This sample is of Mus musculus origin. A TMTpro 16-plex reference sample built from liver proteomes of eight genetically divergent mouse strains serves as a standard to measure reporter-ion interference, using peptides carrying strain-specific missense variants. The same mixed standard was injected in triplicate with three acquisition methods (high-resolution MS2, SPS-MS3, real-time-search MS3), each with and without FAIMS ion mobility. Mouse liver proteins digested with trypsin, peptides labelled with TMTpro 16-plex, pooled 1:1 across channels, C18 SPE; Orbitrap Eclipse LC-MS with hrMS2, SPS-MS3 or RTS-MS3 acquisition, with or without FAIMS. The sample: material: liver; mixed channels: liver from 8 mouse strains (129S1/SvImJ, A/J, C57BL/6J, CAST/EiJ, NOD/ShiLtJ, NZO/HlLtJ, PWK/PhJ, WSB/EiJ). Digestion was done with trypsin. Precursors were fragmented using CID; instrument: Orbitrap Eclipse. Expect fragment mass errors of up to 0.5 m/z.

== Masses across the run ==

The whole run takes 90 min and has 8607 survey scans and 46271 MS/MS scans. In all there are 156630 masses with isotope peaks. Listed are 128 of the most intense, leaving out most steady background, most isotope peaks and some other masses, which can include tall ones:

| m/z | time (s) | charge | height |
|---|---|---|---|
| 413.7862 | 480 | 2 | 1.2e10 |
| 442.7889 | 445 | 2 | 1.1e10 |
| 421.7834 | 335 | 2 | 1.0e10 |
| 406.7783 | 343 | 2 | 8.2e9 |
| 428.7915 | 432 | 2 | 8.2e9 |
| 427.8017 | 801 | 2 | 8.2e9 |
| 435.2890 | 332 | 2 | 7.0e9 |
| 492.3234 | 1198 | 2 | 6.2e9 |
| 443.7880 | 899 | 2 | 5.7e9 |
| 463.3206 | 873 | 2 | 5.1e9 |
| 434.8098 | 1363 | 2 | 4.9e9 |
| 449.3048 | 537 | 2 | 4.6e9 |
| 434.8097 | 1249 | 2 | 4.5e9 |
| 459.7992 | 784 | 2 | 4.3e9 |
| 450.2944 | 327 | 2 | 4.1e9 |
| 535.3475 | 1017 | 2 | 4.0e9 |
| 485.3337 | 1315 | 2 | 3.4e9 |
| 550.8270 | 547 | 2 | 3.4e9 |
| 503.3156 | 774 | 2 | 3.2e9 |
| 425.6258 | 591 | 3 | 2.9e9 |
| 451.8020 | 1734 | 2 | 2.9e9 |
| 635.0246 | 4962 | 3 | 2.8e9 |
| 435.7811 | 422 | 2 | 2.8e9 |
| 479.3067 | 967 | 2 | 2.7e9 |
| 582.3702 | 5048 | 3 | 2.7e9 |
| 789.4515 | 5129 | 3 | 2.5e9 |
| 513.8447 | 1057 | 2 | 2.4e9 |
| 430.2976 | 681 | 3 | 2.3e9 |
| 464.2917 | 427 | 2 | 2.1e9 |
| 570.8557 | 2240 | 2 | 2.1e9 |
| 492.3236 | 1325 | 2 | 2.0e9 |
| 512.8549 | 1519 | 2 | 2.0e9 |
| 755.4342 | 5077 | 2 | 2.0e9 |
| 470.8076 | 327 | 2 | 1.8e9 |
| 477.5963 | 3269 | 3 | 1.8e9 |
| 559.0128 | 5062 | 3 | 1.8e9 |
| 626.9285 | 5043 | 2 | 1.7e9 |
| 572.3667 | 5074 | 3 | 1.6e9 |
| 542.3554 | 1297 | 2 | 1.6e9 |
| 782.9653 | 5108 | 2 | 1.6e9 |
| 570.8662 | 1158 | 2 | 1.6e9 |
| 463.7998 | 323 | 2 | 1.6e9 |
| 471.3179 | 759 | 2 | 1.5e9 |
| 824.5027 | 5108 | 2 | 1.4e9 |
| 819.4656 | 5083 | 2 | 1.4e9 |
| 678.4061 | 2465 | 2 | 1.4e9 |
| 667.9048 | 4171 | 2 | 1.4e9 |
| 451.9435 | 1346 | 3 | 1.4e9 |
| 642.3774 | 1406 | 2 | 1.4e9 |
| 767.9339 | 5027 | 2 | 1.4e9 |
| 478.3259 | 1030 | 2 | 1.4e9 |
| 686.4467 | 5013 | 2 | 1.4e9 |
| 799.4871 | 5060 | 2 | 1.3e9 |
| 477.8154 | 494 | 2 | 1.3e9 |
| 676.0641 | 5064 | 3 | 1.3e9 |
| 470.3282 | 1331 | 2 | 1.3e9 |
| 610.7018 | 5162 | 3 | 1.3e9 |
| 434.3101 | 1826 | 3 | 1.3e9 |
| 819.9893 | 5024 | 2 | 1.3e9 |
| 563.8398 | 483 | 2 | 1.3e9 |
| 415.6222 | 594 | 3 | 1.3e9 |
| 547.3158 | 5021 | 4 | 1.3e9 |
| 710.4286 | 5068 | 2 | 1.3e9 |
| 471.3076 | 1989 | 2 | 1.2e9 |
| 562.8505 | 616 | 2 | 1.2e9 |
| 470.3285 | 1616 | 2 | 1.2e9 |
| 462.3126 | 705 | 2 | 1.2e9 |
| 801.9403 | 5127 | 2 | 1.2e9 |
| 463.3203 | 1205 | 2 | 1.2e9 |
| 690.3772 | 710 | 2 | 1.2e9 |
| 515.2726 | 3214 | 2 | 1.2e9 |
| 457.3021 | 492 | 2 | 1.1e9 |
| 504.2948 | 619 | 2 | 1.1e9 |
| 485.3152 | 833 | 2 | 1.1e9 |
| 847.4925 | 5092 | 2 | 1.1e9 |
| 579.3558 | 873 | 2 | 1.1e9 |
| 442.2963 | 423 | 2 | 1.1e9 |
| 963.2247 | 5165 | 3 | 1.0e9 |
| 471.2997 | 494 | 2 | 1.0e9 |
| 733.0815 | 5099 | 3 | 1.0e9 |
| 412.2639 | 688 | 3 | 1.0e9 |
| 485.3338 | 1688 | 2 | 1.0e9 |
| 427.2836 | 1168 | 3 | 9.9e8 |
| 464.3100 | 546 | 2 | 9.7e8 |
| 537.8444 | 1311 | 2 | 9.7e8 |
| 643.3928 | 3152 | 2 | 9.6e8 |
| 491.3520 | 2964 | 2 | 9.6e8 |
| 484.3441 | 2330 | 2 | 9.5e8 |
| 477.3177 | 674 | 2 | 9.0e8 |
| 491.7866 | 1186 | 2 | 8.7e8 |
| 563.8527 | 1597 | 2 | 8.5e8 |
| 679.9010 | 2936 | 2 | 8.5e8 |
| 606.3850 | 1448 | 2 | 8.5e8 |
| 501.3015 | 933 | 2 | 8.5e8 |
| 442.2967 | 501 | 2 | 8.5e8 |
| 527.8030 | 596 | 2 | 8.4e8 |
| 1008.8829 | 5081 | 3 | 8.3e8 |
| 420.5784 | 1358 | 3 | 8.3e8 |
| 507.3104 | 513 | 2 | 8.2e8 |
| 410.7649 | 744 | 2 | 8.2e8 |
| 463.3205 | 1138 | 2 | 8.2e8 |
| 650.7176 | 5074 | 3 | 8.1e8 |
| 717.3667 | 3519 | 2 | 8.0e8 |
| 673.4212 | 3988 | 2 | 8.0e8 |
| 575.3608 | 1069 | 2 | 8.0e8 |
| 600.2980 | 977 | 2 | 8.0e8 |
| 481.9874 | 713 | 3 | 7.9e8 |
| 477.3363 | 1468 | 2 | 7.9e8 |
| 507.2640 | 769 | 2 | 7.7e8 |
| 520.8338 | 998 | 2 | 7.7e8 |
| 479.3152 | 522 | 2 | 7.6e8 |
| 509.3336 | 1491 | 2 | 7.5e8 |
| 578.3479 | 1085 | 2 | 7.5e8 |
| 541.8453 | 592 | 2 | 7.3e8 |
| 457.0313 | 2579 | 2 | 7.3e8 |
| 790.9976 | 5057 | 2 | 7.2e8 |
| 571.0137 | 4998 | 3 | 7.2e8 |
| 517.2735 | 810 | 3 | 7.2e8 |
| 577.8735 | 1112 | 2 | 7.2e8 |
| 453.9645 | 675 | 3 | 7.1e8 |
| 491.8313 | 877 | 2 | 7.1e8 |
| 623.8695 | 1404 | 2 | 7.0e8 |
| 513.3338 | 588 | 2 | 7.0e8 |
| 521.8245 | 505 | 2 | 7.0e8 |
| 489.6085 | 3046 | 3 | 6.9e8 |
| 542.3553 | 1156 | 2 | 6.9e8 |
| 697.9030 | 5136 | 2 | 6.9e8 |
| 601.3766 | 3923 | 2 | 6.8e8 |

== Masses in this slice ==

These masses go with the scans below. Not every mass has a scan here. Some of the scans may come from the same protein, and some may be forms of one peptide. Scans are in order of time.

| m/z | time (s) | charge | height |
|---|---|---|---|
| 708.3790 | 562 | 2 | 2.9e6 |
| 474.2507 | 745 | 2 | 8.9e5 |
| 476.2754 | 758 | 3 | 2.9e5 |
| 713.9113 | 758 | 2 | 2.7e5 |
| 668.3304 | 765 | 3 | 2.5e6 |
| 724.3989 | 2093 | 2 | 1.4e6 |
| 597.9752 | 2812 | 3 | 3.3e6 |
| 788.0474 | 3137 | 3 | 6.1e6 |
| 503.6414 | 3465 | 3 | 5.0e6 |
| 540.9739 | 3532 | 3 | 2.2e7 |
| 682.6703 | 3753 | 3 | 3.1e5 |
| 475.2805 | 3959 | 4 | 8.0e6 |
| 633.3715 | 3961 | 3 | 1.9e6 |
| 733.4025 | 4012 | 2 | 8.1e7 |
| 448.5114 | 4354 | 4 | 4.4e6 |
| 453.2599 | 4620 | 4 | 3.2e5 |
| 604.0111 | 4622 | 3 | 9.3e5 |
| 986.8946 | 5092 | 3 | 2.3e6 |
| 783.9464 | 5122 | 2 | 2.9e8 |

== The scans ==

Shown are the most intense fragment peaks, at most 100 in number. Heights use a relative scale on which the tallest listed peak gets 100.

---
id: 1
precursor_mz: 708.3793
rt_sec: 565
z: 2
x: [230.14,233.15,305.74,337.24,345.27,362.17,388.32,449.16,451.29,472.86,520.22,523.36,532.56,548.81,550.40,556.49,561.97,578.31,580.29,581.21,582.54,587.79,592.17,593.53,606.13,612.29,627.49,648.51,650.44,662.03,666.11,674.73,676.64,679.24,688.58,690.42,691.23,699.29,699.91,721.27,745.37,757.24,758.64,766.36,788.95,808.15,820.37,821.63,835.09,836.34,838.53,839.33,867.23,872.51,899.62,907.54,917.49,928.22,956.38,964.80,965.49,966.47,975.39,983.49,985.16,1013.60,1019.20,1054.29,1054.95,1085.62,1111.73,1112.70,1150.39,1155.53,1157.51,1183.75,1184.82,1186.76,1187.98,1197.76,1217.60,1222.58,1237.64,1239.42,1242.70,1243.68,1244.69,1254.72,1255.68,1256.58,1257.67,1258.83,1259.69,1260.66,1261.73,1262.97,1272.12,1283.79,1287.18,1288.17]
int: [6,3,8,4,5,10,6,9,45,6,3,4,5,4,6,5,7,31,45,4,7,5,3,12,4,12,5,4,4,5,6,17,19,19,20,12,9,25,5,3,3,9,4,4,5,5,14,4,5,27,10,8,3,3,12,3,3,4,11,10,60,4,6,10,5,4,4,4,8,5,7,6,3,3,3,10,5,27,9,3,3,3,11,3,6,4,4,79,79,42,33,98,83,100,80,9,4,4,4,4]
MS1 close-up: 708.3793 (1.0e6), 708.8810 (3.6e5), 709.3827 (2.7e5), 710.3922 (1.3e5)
Rank 1: (tmtpro)-GSEEEEK(tmtpro)
Confidence in the match: 85%
From: Protein Noxp20 (Fam114a1, Q9D281)
Fragment annotation: y1 at 451.29, y2 at 580.29, y4 at 838.53, b1 at 362.17, b2 at 449.16, b3 at 578.31, b5 at 836.34, b6 at 965.49, y4-H2O at 820.37, parent-H2O^2+ at 699.29, y2 iso1 at 581.21, b6 iso1 at 966.47

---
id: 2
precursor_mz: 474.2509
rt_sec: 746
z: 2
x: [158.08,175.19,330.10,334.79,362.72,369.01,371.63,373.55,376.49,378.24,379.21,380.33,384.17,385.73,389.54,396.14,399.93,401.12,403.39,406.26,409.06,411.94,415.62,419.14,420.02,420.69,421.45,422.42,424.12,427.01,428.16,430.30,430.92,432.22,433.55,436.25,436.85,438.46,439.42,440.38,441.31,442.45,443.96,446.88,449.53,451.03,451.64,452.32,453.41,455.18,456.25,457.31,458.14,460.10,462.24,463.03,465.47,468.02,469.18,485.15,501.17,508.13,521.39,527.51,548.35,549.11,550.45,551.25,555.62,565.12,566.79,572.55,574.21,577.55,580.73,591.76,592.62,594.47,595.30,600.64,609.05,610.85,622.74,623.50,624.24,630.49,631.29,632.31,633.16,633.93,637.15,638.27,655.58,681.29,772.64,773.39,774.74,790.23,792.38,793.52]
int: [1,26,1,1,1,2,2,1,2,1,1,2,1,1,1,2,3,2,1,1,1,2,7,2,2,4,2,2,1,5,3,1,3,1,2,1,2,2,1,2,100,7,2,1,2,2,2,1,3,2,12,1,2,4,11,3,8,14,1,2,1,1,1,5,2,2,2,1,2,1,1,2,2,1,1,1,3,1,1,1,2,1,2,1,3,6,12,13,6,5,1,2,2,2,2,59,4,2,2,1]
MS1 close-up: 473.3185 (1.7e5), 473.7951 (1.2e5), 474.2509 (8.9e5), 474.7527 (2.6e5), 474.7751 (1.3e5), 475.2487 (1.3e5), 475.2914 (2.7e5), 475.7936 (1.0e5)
Rank 1: unassigned

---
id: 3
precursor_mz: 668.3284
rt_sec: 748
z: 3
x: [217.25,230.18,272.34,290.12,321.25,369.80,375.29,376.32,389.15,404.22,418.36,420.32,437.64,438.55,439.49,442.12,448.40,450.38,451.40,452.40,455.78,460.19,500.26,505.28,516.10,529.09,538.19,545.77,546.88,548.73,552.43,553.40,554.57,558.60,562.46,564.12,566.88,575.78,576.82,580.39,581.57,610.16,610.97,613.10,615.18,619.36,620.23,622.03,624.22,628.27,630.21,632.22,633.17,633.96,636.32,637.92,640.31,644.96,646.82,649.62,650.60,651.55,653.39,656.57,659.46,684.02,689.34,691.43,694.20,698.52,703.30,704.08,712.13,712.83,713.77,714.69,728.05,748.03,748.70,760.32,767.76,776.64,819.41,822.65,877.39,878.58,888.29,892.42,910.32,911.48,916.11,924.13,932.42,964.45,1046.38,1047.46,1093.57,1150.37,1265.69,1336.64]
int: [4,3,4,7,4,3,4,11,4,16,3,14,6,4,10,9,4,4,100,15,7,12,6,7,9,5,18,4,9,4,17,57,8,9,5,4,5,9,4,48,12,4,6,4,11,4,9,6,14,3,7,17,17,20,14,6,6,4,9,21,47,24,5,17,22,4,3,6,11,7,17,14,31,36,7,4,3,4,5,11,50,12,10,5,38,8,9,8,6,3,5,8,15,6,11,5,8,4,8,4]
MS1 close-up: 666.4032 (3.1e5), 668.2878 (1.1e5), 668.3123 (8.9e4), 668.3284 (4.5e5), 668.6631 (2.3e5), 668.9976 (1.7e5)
Rank 1: (tmtpro)-AEEGGESEGDASEK(tmtpro)
Confidence in the match: 99%
From: 17S U2 SnRNP complex component HTATSF1 (Htatsf1, Q8BGC0)
Fragment annotation: y1 at 451.40, y2 at 580.39, y9^2+ at 628.27, b1 at 376.32, b2 at 505.28, b4 at 691.43, b6 at 877.39, b7 at 964.45, b8 at 1093.57, b9 at 1150.37, b9^2+ at 575.78, b10 at 1265.69, b11 at 1336.64, b12^2+ at 712.13, b13^2+ at 776.64, y6-H2O at 892.42, b10-H2O^2+ at 624.22, b12-H2O^2+ at 703.30, b13-H2O^2+ at 767.76, y1 iso1 at 452.40, y2 iso1 at 581.57, b6 iso1 at 878.58

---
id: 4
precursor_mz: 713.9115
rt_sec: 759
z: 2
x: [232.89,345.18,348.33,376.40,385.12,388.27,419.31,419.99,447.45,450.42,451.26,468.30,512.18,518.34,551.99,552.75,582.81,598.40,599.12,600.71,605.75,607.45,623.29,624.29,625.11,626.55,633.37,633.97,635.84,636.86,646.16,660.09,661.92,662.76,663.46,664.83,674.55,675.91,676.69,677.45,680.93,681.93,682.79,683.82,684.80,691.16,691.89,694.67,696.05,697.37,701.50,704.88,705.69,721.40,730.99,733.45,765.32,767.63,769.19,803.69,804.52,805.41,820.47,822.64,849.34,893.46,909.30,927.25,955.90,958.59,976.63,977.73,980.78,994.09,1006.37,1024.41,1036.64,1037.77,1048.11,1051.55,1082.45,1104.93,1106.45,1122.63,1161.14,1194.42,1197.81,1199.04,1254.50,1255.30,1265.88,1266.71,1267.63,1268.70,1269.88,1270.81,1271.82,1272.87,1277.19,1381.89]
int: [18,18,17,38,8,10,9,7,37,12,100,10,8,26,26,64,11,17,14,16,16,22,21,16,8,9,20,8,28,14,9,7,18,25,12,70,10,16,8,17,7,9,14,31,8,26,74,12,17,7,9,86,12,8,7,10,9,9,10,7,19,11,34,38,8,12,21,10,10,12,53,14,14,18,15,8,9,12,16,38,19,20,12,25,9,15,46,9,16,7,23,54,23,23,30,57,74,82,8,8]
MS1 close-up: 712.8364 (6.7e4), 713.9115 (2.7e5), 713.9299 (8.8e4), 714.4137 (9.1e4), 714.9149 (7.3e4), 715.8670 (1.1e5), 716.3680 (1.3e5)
Rank 1: (tmtpro)-AAASGAAGDK(tmtpro)
Confidence in the match: 99%
From: Cytoskeleton-associated protein 5 (Ckap5, A2AGT5)
Fragment annotation: y1 at 451.26, y4 at 694.67, y6 at 822.64, y8 at 980.78, y9 at 1051.55, b1 at 376.40, b2 at 447.45, b3 at 518.34, b6 at 733.45, b7 at 804.52, b9 at 976.63, b9-H2O at 958.59, a1 at 348.33, a2 at 419.31, parent-H2O^2+ at 704.88, b7 iso1 at 805.41, b9 iso1 at 977.73

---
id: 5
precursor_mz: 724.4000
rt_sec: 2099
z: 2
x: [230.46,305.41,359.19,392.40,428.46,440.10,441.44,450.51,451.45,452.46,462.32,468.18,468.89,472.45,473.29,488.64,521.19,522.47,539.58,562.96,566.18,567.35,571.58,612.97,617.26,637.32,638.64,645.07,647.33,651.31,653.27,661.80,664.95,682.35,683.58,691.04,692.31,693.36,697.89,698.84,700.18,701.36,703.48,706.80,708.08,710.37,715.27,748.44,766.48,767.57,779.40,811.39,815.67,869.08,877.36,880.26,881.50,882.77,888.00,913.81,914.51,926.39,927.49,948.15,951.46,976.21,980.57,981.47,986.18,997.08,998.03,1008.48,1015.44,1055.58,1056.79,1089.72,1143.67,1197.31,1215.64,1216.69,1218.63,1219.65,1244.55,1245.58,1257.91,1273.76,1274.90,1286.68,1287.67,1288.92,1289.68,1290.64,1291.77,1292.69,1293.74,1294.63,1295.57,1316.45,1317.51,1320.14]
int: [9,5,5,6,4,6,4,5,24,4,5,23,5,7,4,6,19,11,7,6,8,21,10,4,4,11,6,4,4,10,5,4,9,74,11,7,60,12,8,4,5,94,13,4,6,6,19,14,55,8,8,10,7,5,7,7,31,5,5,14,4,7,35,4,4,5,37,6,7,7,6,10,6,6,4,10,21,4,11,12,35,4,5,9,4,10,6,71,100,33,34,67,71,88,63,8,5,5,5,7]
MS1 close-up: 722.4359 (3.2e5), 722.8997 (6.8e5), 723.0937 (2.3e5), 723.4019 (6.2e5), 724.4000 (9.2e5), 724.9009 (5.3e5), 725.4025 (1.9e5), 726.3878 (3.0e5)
Rank 1: (tmtpro)-YVDEAS(fo)K(tmtpro)
Confidence in the match: 90%
From: Small ribosomal subunit protein uS9 (Rps16, P14131)
Fragment annotation: y1 at 451.45, y3 at 637.32, y4 at 766.48, y5 at 881.50, y6 at 980.57, b1 at 468.18, b2 at 567.35, b3 at 682.35, b4 at 811.39, y4-H2O at 748.44, parent-H2O^2+ at 715.27, y1 iso1 at 452.46, y4 iso1 at 767.57, y6 iso1 at 981.47

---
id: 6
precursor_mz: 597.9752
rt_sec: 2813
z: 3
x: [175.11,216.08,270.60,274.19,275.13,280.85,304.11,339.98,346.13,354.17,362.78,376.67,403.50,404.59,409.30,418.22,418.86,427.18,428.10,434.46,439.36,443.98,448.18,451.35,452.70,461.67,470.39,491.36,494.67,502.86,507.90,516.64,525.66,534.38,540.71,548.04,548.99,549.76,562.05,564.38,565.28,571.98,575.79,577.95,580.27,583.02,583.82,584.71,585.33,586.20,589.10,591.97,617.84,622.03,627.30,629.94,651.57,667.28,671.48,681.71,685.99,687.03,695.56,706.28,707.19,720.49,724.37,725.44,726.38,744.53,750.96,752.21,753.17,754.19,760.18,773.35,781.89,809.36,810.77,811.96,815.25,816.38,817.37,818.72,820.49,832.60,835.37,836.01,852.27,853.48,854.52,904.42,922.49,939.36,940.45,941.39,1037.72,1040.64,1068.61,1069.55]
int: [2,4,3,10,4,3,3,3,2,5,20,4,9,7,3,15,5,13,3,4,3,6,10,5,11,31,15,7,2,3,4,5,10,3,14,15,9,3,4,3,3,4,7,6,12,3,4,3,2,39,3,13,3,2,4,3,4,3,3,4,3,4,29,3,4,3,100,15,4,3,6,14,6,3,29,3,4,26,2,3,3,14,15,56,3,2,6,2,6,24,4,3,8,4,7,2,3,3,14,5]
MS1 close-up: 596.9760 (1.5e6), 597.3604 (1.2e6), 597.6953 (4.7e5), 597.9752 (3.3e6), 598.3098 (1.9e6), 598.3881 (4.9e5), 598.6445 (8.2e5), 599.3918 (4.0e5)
Rank 1: (tmtpro)-WGFGTSQPSHEVR
Confidence in the match: 99%
From: 7-alpha-hydroxycholest-4-en-3-one 12-alpha-hydroxylase (Cyp8b1, O88962)
Fragment annotation: y1 at 175.11, y2 at 274.19, y5 at 627.30, y6 at 724.37, y6^2+ at 362.78, y8^2+ at 470.39, b1 at 491.36, b4 at 752.21, b5 at 853.48, b6 at 940.45, b7 at 1068.61, b11^2+ at 760.18, b12^2+ at 809.36, y7^2+ or b5^2+ at 427.18, b10^2+ or b3 at 695.56, parent-H2O^3+ at 591.97, y6 iso1 at 725.44, b4 iso1 at 753.17, b5 iso1 at 854.52, b6 iso1 at 941.39, b7 iso1 at 1069.55

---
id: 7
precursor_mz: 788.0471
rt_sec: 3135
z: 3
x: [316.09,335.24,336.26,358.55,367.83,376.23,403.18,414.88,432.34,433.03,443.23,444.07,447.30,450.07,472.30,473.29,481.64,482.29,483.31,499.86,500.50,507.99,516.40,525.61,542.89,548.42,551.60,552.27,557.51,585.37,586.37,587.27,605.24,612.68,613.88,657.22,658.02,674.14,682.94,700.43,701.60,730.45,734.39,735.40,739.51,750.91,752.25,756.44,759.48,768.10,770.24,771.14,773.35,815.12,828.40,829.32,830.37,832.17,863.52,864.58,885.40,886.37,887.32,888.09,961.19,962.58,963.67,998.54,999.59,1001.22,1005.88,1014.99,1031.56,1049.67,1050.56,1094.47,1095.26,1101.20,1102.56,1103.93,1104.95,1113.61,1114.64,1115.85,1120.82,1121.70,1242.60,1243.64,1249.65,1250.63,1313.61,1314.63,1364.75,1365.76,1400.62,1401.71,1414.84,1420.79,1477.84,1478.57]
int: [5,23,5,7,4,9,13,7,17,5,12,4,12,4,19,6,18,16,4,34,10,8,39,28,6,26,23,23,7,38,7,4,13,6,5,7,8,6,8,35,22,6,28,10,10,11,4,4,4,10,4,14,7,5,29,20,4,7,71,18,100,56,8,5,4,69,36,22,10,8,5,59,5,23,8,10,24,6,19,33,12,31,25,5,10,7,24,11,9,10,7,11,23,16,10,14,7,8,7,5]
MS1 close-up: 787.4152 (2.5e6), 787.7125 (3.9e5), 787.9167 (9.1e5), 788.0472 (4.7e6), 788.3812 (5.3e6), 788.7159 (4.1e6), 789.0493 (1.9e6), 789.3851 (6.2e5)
Rank 1: (tmtpro)-AATGEEVSAEDLGGADLHC(cam)R
Confidence in the match: 99%
From: Methylcrotonoyl-CoA carboxylase beta chain, mitochondrial (Mccc2, Q3ULD5)
Fragment annotation: y2 at 335.24, y3 at 472.30, y4 at 585.37, y5 at 700.43, y7 at 828.40, y8 at 885.40, y9 at 998.54, y9^2+ at 499.86, y10 at 1113.61, y10^2+ at 557.51, y11 at 1242.60, y12 at 1313.61, y13 at 1400.62, y15^2+ at 815.12, b1 at 376.23, b2 at 447.30, b3 at 548.42, b5 at 734.39, b6 at 863.52, b7 at 962.58, b8 at 1049.67, b10 at 1249.65, b11 at 1364.75, b11^2+ at 682.94, b12 at 1477.84, b12^2+ at 739.51, b13^2+ at 768.10, b15^2+ at 832.17, b18^2+ at 1014.99, b19^2+ at 1094.47, b8-H2O at 1031.56, b9-H2O at 1102.56, b12-H2O^2+ at 730.45, y3 iso1 at 473.29, y4 iso1 at 586.37, b5 iso1 at 735.40, y7 iso1 at 829.32, b6 iso1 at 864.58, y8 iso1 at 886.37, b7 iso1 at 963.67, y9 iso1 at 999.59, b8 iso1 at 1050.56, y10 iso1 at 1114.64, y11 iso1 at 1243.64, b11 iso1 at 1365.76

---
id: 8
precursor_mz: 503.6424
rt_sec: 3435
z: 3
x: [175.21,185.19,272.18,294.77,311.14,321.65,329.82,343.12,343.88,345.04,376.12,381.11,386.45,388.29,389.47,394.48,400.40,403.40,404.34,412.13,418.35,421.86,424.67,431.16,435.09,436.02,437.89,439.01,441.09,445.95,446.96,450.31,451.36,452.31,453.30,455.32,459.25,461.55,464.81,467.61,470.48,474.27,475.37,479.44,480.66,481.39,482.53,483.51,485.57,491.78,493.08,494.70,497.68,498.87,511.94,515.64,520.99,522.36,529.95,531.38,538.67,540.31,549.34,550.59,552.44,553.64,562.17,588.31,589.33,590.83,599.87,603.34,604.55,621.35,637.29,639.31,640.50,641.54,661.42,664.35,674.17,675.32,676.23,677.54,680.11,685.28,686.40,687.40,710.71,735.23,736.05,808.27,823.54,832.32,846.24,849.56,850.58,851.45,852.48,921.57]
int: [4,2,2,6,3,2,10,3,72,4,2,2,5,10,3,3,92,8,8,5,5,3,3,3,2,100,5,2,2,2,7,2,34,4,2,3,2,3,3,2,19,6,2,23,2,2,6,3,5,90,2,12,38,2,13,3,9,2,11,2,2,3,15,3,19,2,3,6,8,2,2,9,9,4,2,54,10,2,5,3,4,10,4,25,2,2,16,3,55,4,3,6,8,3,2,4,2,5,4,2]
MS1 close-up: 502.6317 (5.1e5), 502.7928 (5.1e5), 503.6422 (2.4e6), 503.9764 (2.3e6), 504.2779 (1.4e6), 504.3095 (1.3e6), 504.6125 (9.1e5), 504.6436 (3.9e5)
Rank 1: (tmtpro)-MIHLASTK(tmtpro)
Confidence in the match: 99%
From: 7-alpha-hydroxycholest-4-en-3-one 12-alpha-hydroxylase (Cyp8b1, O88962)
Fragment annotation: y1 at 451.36, y2 at 552.44, y3 at 639.31, y4 at 710.71, y5 at 823.54, b2 at 549.34, b3 at 686.40, b3^2+ at 343.88, b4^2+ at 400.40, b5^2+ at 436.02, b6^2+ at 479.44, b7^2+ at 529.95, y5-H2O^2+ at 403.40, b6-H2O^2+ at 470.48, b7-H2O^2+ at 520.99, parent-H2O^3+ at 497.68, y1 iso1 at 452.31, y3 iso1 at 640.50, b3 iso1 at 687.40

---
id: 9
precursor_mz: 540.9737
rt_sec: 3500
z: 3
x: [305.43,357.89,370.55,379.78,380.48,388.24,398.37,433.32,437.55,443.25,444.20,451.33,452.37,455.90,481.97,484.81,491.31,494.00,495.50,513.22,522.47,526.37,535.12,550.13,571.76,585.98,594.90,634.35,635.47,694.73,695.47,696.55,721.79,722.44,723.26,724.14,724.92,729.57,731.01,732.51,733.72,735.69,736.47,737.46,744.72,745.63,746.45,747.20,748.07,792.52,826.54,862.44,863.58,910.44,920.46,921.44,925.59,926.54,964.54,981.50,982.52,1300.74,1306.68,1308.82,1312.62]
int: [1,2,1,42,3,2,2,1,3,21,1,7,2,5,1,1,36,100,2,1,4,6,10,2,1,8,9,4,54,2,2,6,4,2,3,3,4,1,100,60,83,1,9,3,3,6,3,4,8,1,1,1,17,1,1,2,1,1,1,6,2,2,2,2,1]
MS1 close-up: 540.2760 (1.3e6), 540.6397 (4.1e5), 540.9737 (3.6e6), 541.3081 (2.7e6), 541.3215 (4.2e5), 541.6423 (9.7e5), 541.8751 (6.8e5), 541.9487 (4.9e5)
Rank 1: unassigned

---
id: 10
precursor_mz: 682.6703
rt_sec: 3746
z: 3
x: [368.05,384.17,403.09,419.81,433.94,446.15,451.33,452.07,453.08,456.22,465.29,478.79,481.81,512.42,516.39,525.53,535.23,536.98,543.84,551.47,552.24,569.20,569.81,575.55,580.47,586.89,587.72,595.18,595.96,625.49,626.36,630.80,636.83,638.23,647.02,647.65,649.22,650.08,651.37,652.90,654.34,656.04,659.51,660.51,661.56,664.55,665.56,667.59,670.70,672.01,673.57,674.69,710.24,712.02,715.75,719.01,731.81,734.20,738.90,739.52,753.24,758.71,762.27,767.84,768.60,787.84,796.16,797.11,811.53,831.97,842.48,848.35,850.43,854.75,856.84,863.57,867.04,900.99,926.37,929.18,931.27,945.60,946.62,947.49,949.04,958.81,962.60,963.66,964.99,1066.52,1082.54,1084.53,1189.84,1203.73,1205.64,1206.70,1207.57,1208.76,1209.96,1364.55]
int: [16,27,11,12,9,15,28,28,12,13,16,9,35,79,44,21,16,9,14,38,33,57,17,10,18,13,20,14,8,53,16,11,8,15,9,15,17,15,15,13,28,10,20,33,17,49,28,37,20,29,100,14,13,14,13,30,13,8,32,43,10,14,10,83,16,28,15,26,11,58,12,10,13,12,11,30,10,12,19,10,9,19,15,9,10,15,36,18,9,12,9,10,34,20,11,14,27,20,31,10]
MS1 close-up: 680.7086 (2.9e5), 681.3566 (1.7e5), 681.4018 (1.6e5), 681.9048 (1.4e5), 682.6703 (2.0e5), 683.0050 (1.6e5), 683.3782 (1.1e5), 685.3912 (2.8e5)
Against scan 7, the neutral mass is about 316.13 Da lighter. Recurring here: scan 7's b6, b7, b12^2+, b13^2+ and b15^2+. Shifted by that mass: that scan's y5 to 384.17 (y3 here), y7 to 512.42 (y5 here), y8 to 569.20 (y6 here), y11 to 926.37 (y9 here), y13 to 1084.53 (y11 here).
Rank 1: (tmtpro)-AATGEEVSAEDLGGADLH
Confidence in the match: 99%
From: Methylcrotonoyl-CoA carboxylase beta chain, mitochondrial (Mccc2, Q3ULD5)
Fragment annotation: y3 at 384.17, y5 at 512.42, y6 at 569.20, y9 at 926.37, y11 at 1084.53, b6 at 863.57, b7 at 962.60, b10^2+ at 625.49, b12^2+ at 739.52, b13^2+ at 767.84, b15^2+ at 831.97, b7 iso1 at 963.66

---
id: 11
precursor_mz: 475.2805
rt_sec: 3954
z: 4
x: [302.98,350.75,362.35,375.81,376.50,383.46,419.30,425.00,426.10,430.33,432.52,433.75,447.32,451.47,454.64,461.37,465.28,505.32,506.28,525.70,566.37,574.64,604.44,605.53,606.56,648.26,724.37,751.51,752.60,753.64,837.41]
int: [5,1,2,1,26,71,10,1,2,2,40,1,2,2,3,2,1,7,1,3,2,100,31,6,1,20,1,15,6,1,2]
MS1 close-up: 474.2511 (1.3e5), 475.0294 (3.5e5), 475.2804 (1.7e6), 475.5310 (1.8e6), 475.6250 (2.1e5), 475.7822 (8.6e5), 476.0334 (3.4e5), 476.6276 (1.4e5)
Rank 1: (tmtpro)-SLVFPEAENRK(tmtpro)
Confidence in the match: 99%
From: Ornithine transcarbamylase, mitochondrial (Otc, P11725)
Fragment annotation: y1 at 451.47, y5^2+ at 461.37, y6^2+ at 525.70, y7^2+ at 574.64, y7^3+ at 383.46, y8^2+ at 648.26, y8^3+ at 432.52, b2 at 505.32, b3 at 604.44, b4 at 751.51, b4^2+ at 376.50, b2 iso1 at 506.28, b3 iso1 at 605.53, b4 iso1 at 752.60

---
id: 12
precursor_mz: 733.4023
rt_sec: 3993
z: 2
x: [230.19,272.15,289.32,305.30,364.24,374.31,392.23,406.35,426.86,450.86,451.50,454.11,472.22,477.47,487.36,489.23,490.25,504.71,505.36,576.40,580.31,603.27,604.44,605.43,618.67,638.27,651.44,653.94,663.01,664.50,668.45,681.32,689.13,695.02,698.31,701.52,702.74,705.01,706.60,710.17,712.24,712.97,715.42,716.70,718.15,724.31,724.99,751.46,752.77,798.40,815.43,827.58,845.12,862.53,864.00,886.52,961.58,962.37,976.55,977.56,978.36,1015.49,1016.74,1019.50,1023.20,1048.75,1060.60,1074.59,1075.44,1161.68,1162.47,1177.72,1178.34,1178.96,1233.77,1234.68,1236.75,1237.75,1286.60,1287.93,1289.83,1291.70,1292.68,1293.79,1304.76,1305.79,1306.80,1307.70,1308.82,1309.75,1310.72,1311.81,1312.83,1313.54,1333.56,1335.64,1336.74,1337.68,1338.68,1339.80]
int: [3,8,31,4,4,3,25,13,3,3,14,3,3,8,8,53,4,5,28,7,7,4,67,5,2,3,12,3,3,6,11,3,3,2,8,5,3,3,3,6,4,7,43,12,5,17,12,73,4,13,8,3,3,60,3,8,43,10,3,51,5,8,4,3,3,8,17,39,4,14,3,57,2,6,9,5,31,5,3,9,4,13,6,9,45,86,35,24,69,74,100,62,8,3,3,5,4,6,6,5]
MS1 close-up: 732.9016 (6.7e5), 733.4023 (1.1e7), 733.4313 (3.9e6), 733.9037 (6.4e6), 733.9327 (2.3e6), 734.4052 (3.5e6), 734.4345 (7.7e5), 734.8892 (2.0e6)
Relative to scan 11, this peptide measures about 432.30 Da lighter. Recurring here: that scan's b2, b3 and b4.
Rank 1: (tmtpro)-SLVFPEAENR
Confidence in the match: 99%
From: Ornithine transcarbamylase, mitochondrial (Otc, P11725)
Fragment annotation: y2 at 289.32, y4 at 489.23, y6 at 715.42, y7 at 862.53, y8 at 961.58, y9 at 1074.59, b1 at 392.23, b2 at 505.36, b3 at 604.44, b4 at 751.46, b6 at 977.56, b7 at 1048.75, b8 at 1177.72, b9 at 1291.70, y2-NH3 at 272.15, y6-NH3 at 698.31, b2-H2O at 487.36, a1 at 364.24, a2 at 477.47, a3 at 576.40, parent-H2O^2+ at 724.31, y4 iso1 at 490.25, b3 iso1 at 605.43, y9 iso1 at 1075.44, b9 iso1 at 1292.68

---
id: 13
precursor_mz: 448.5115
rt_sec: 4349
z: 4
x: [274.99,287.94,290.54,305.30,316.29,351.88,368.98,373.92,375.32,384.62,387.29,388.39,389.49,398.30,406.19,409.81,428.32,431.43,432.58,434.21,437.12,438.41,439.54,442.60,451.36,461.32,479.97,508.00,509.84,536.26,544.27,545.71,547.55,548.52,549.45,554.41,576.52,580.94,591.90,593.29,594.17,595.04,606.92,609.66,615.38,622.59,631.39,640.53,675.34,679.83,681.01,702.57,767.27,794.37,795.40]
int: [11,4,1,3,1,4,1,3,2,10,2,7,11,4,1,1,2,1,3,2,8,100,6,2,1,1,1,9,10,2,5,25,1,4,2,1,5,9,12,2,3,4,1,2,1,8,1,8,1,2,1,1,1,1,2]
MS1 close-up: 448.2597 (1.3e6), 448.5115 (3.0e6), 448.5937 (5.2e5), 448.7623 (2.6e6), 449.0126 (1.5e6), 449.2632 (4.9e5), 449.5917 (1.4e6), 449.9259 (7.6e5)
Rank 1: (tmtpro)-FGMHLQAAT(-h2o)PK(tmtpro)
Confidence in the match: 90%
From: Ornithine transcarbamylase, mitochondrial (Otc, P11725)
Fragment annotation: y2 at 548.52, y2^2+ at 274.99, y4^2+ at 351.88, y5^2+ at 387.29, y7^2+ at 508.00, y8^2+ at 576.52, y8^3+ at 384.62, b3 at 640.53, b4^2+ at 389.49, b6^2+ at 509.84, b7^2+ at 545.71, b8^2+ at 580.94, b9^2+ at 622.59, y2 iso1 at 549.45

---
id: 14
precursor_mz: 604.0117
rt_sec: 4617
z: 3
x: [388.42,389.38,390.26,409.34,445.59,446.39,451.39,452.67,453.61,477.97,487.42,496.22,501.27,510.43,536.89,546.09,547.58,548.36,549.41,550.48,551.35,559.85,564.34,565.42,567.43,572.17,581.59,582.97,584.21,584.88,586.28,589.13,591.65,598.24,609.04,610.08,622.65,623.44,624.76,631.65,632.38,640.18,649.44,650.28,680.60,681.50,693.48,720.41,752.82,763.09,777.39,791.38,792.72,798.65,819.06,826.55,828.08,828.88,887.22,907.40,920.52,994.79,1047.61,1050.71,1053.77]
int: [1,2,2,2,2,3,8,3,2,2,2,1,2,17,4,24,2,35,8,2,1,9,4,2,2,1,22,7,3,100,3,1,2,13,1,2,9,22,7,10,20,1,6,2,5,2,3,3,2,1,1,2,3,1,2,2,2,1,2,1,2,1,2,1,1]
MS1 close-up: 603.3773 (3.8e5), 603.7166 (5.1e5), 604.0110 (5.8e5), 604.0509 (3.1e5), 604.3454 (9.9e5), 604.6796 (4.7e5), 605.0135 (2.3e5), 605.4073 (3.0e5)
Compared with scan 13, this peptide measures about 19.00 Da heavier. The peaks in common include scan 13's b4^2+, b7^2+ and y2. Moved by the same mass, divided by the ion's charge: scan 13's b9^2+ to 631.65.
Rank 1: (tmtpro)-FGMHLQ(deam)AATPK(tmtpro)
Confidence in the match: 98%
From: Ornithine transcarbamylase, mitochondrial (Otc, P11725)
Fragment annotation: y1 at 451.39, y2 at 548.36, y3 at 649.44, y4 at 720.41, b4^2+ at 389.38, b6^2+ at 510.43, b7^2+ at 546.09, b8^2+ at 581.59, b9^2+ at 631.65, b10^2+ at 680.60, b7-H2O^2+ at 536.89, parent-H2O^3+ at 598.24, y2 iso1 at 549.41, y3 iso1 at 650.28

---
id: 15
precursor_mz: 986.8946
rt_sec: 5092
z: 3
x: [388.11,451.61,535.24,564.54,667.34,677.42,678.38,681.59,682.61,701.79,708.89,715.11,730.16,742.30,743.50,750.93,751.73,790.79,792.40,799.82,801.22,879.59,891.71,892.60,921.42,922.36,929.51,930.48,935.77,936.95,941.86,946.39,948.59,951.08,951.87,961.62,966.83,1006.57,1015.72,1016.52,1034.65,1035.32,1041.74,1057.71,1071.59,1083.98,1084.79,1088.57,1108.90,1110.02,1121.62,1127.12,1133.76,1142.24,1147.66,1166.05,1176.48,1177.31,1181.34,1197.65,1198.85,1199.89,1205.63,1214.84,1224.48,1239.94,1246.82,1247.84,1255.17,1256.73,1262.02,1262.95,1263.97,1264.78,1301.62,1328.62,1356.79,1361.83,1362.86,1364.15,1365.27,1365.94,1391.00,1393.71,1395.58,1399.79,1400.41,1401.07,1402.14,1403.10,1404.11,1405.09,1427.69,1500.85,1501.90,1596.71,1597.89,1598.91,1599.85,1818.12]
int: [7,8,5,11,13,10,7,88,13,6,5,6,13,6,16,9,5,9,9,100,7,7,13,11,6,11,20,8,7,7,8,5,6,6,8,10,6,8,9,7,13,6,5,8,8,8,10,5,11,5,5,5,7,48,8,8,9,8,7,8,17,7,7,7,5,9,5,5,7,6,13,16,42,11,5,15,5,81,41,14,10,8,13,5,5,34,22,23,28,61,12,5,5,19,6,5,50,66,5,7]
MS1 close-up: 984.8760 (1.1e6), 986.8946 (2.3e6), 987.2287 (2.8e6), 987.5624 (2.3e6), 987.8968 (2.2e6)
Rank 1: (tmtpro)-ETAHWK(tmtpro)PPPWNDVDILK(tmtpro)
Confidence in the match: 99%
From: NADH dehydrogenase [ubiquinone] iron-sulfur protein 2, mitochondrial (Ndufs2, Q91WD5)
Fragment annotation: y2 at 564.54, y4 at 792.40, y5 at 891.71, y6 at 1006.57, y10 at 1500.85, y10^2+ at 750.93, y11 at 1597.89, y11^2+ at 799.82, y12^2+ at 1015.72, y13^2+ at 1108.90, b2 at 535.24, b4 at 743.50, b5 at 929.51, b6 at 1361.83, b6^2+ at 681.59, b7^2+ at 730.16, b12^2+ at 1034.65, b13^2+ at 1083.98, y3 or y12^3+ at 677.42, b5 iso1 at 930.48, b6 iso1 at 1362.86, y10 iso1 at 1501.90

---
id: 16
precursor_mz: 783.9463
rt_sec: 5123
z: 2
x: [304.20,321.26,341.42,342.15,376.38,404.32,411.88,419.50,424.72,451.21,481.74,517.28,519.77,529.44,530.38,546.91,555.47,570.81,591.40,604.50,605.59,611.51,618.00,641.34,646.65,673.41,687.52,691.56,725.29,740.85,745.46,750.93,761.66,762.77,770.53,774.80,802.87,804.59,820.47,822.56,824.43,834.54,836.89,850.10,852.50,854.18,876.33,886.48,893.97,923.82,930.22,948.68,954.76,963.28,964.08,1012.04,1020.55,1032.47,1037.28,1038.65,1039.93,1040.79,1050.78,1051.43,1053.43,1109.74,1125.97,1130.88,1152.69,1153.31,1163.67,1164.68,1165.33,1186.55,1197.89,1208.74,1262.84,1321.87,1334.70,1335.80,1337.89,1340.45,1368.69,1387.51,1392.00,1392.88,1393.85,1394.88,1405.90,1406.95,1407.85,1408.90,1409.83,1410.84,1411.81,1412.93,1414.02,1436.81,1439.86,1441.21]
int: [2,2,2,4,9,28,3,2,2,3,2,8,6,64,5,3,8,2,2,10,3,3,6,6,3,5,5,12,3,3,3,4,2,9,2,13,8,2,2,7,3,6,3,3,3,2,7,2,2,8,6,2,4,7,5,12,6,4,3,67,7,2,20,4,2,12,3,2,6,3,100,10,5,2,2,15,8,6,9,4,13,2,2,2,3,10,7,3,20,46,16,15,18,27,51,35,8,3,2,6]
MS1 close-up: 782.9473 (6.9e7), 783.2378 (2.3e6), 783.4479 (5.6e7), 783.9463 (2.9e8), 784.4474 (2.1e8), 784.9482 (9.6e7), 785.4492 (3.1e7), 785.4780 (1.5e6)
Rank 1: (tmtpro)-VLSSMTDAVLAR
Confidence in the match: 99%
From: Ornithine transcarbamylase, mitochondrial (Otc, P11725)
Fragment annotation: y5 at 529.44, y7 at 745.46, y10 at 1050.78, y11 at 1163.67, b1 at 404.32, b3 at 604.50, b4 at 691.56, b5 at 822.56, b7 at 1038.65, b8 at 1109.74, b9 at 1208.74, b10 at 1321.87, b11 at 1392.88, y3-H2O at 341.42, b5-H2O at 804.59, b7-H2O at 1020.55, a1 at 376.38, parent-H2O^2+ at 774.80, y5 iso1 at 530.38, b3 iso1 at 605.59, y11 iso1 at 1164.68, b11 iso1 at 1393.85

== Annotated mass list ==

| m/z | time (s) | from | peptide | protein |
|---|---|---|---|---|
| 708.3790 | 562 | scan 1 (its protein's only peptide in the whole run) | (tmtpro)-GSEEEEK(tmtpro) | Fam114a1 (rests on one peptide) |
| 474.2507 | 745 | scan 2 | unlabelled | - |
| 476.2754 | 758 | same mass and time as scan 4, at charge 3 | (tmtpro)-AAASGAAGDK(tmtpro) | Ckap5 |
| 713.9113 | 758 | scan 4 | (tmtpro)-AAASGAAGDK(tmtpro) | Ckap5 |
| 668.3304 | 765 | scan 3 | (tmtpro)-AEEGGESEGDASEK(tmtpro) | Htatsf1 |
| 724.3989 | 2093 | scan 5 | (tmtpro)-YVDEAS(fo)K(tmtpro) | Rps16 |
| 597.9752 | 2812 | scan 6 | (tmtpro)-WGFGTSQPSHEVR | Cyp8b1 |
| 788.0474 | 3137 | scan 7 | (tmtpro)-AATGEEVSAEDLGGADLHC(cam)R | Mccc2 |
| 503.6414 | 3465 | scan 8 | (tmtpro)-MIHLASTK(tmtpro) | Cyp8b1 |
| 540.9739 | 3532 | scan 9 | unlabelled | - |
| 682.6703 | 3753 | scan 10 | (tmtpro)-AATGEEVSAEDLGGADLH | Mccc2 |
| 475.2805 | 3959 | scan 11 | (tmtpro)-SLVFPEAENRK(tmtpro) | Otc |
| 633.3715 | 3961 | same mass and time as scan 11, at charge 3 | (tmtpro)-SLVFPEAENRK(tmtpro) | Otc |
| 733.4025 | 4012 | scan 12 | (tmtpro)-SLVFPEAENR | Otc |
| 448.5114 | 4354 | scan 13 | (tmtpro)-FGMHLQAAT(-h2o)PK(tmtpro) | Otc |
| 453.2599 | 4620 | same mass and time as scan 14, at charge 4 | (tmtpro)-FGMHLQ(deam)AATPK(tmtpro) | Otc |
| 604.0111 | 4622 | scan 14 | (tmtpro)-FGMHLQ(deam)AATPK(tmtpro) | Otc |
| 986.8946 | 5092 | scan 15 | (tmtpro)-ETAHWK(tmtpro)PPPWNDVDILK(tmtpro) | Ndufs2 |
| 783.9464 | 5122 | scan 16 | (tmtpro)-VLSSMTDAVLAR | Otc |

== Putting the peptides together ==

- Scans 6 and 8: 2 peptides of 7-alpha-hydroxycholest-4-en-3-one 12-alpha-hydroxylase (Cyp8b1, O88962). These scans cover residues 121-128 and 479-491 of its 500 residues.
- Scans 7 and 10: 2 peptides of Methylcrotonoyl-CoA carboxylase beta chain, mitochondrial (Mccc2, Q3ULD5). These scans cover residues 249-268 of its 563 residues.
- Scans 11, 12, 13, 14 and 16: 4 peptides of Ornithine transcarbamylase, mitochondrial (Otc, P11725). These scans cover residues 130-141, 211-221 and 321-331 of its 354 residues.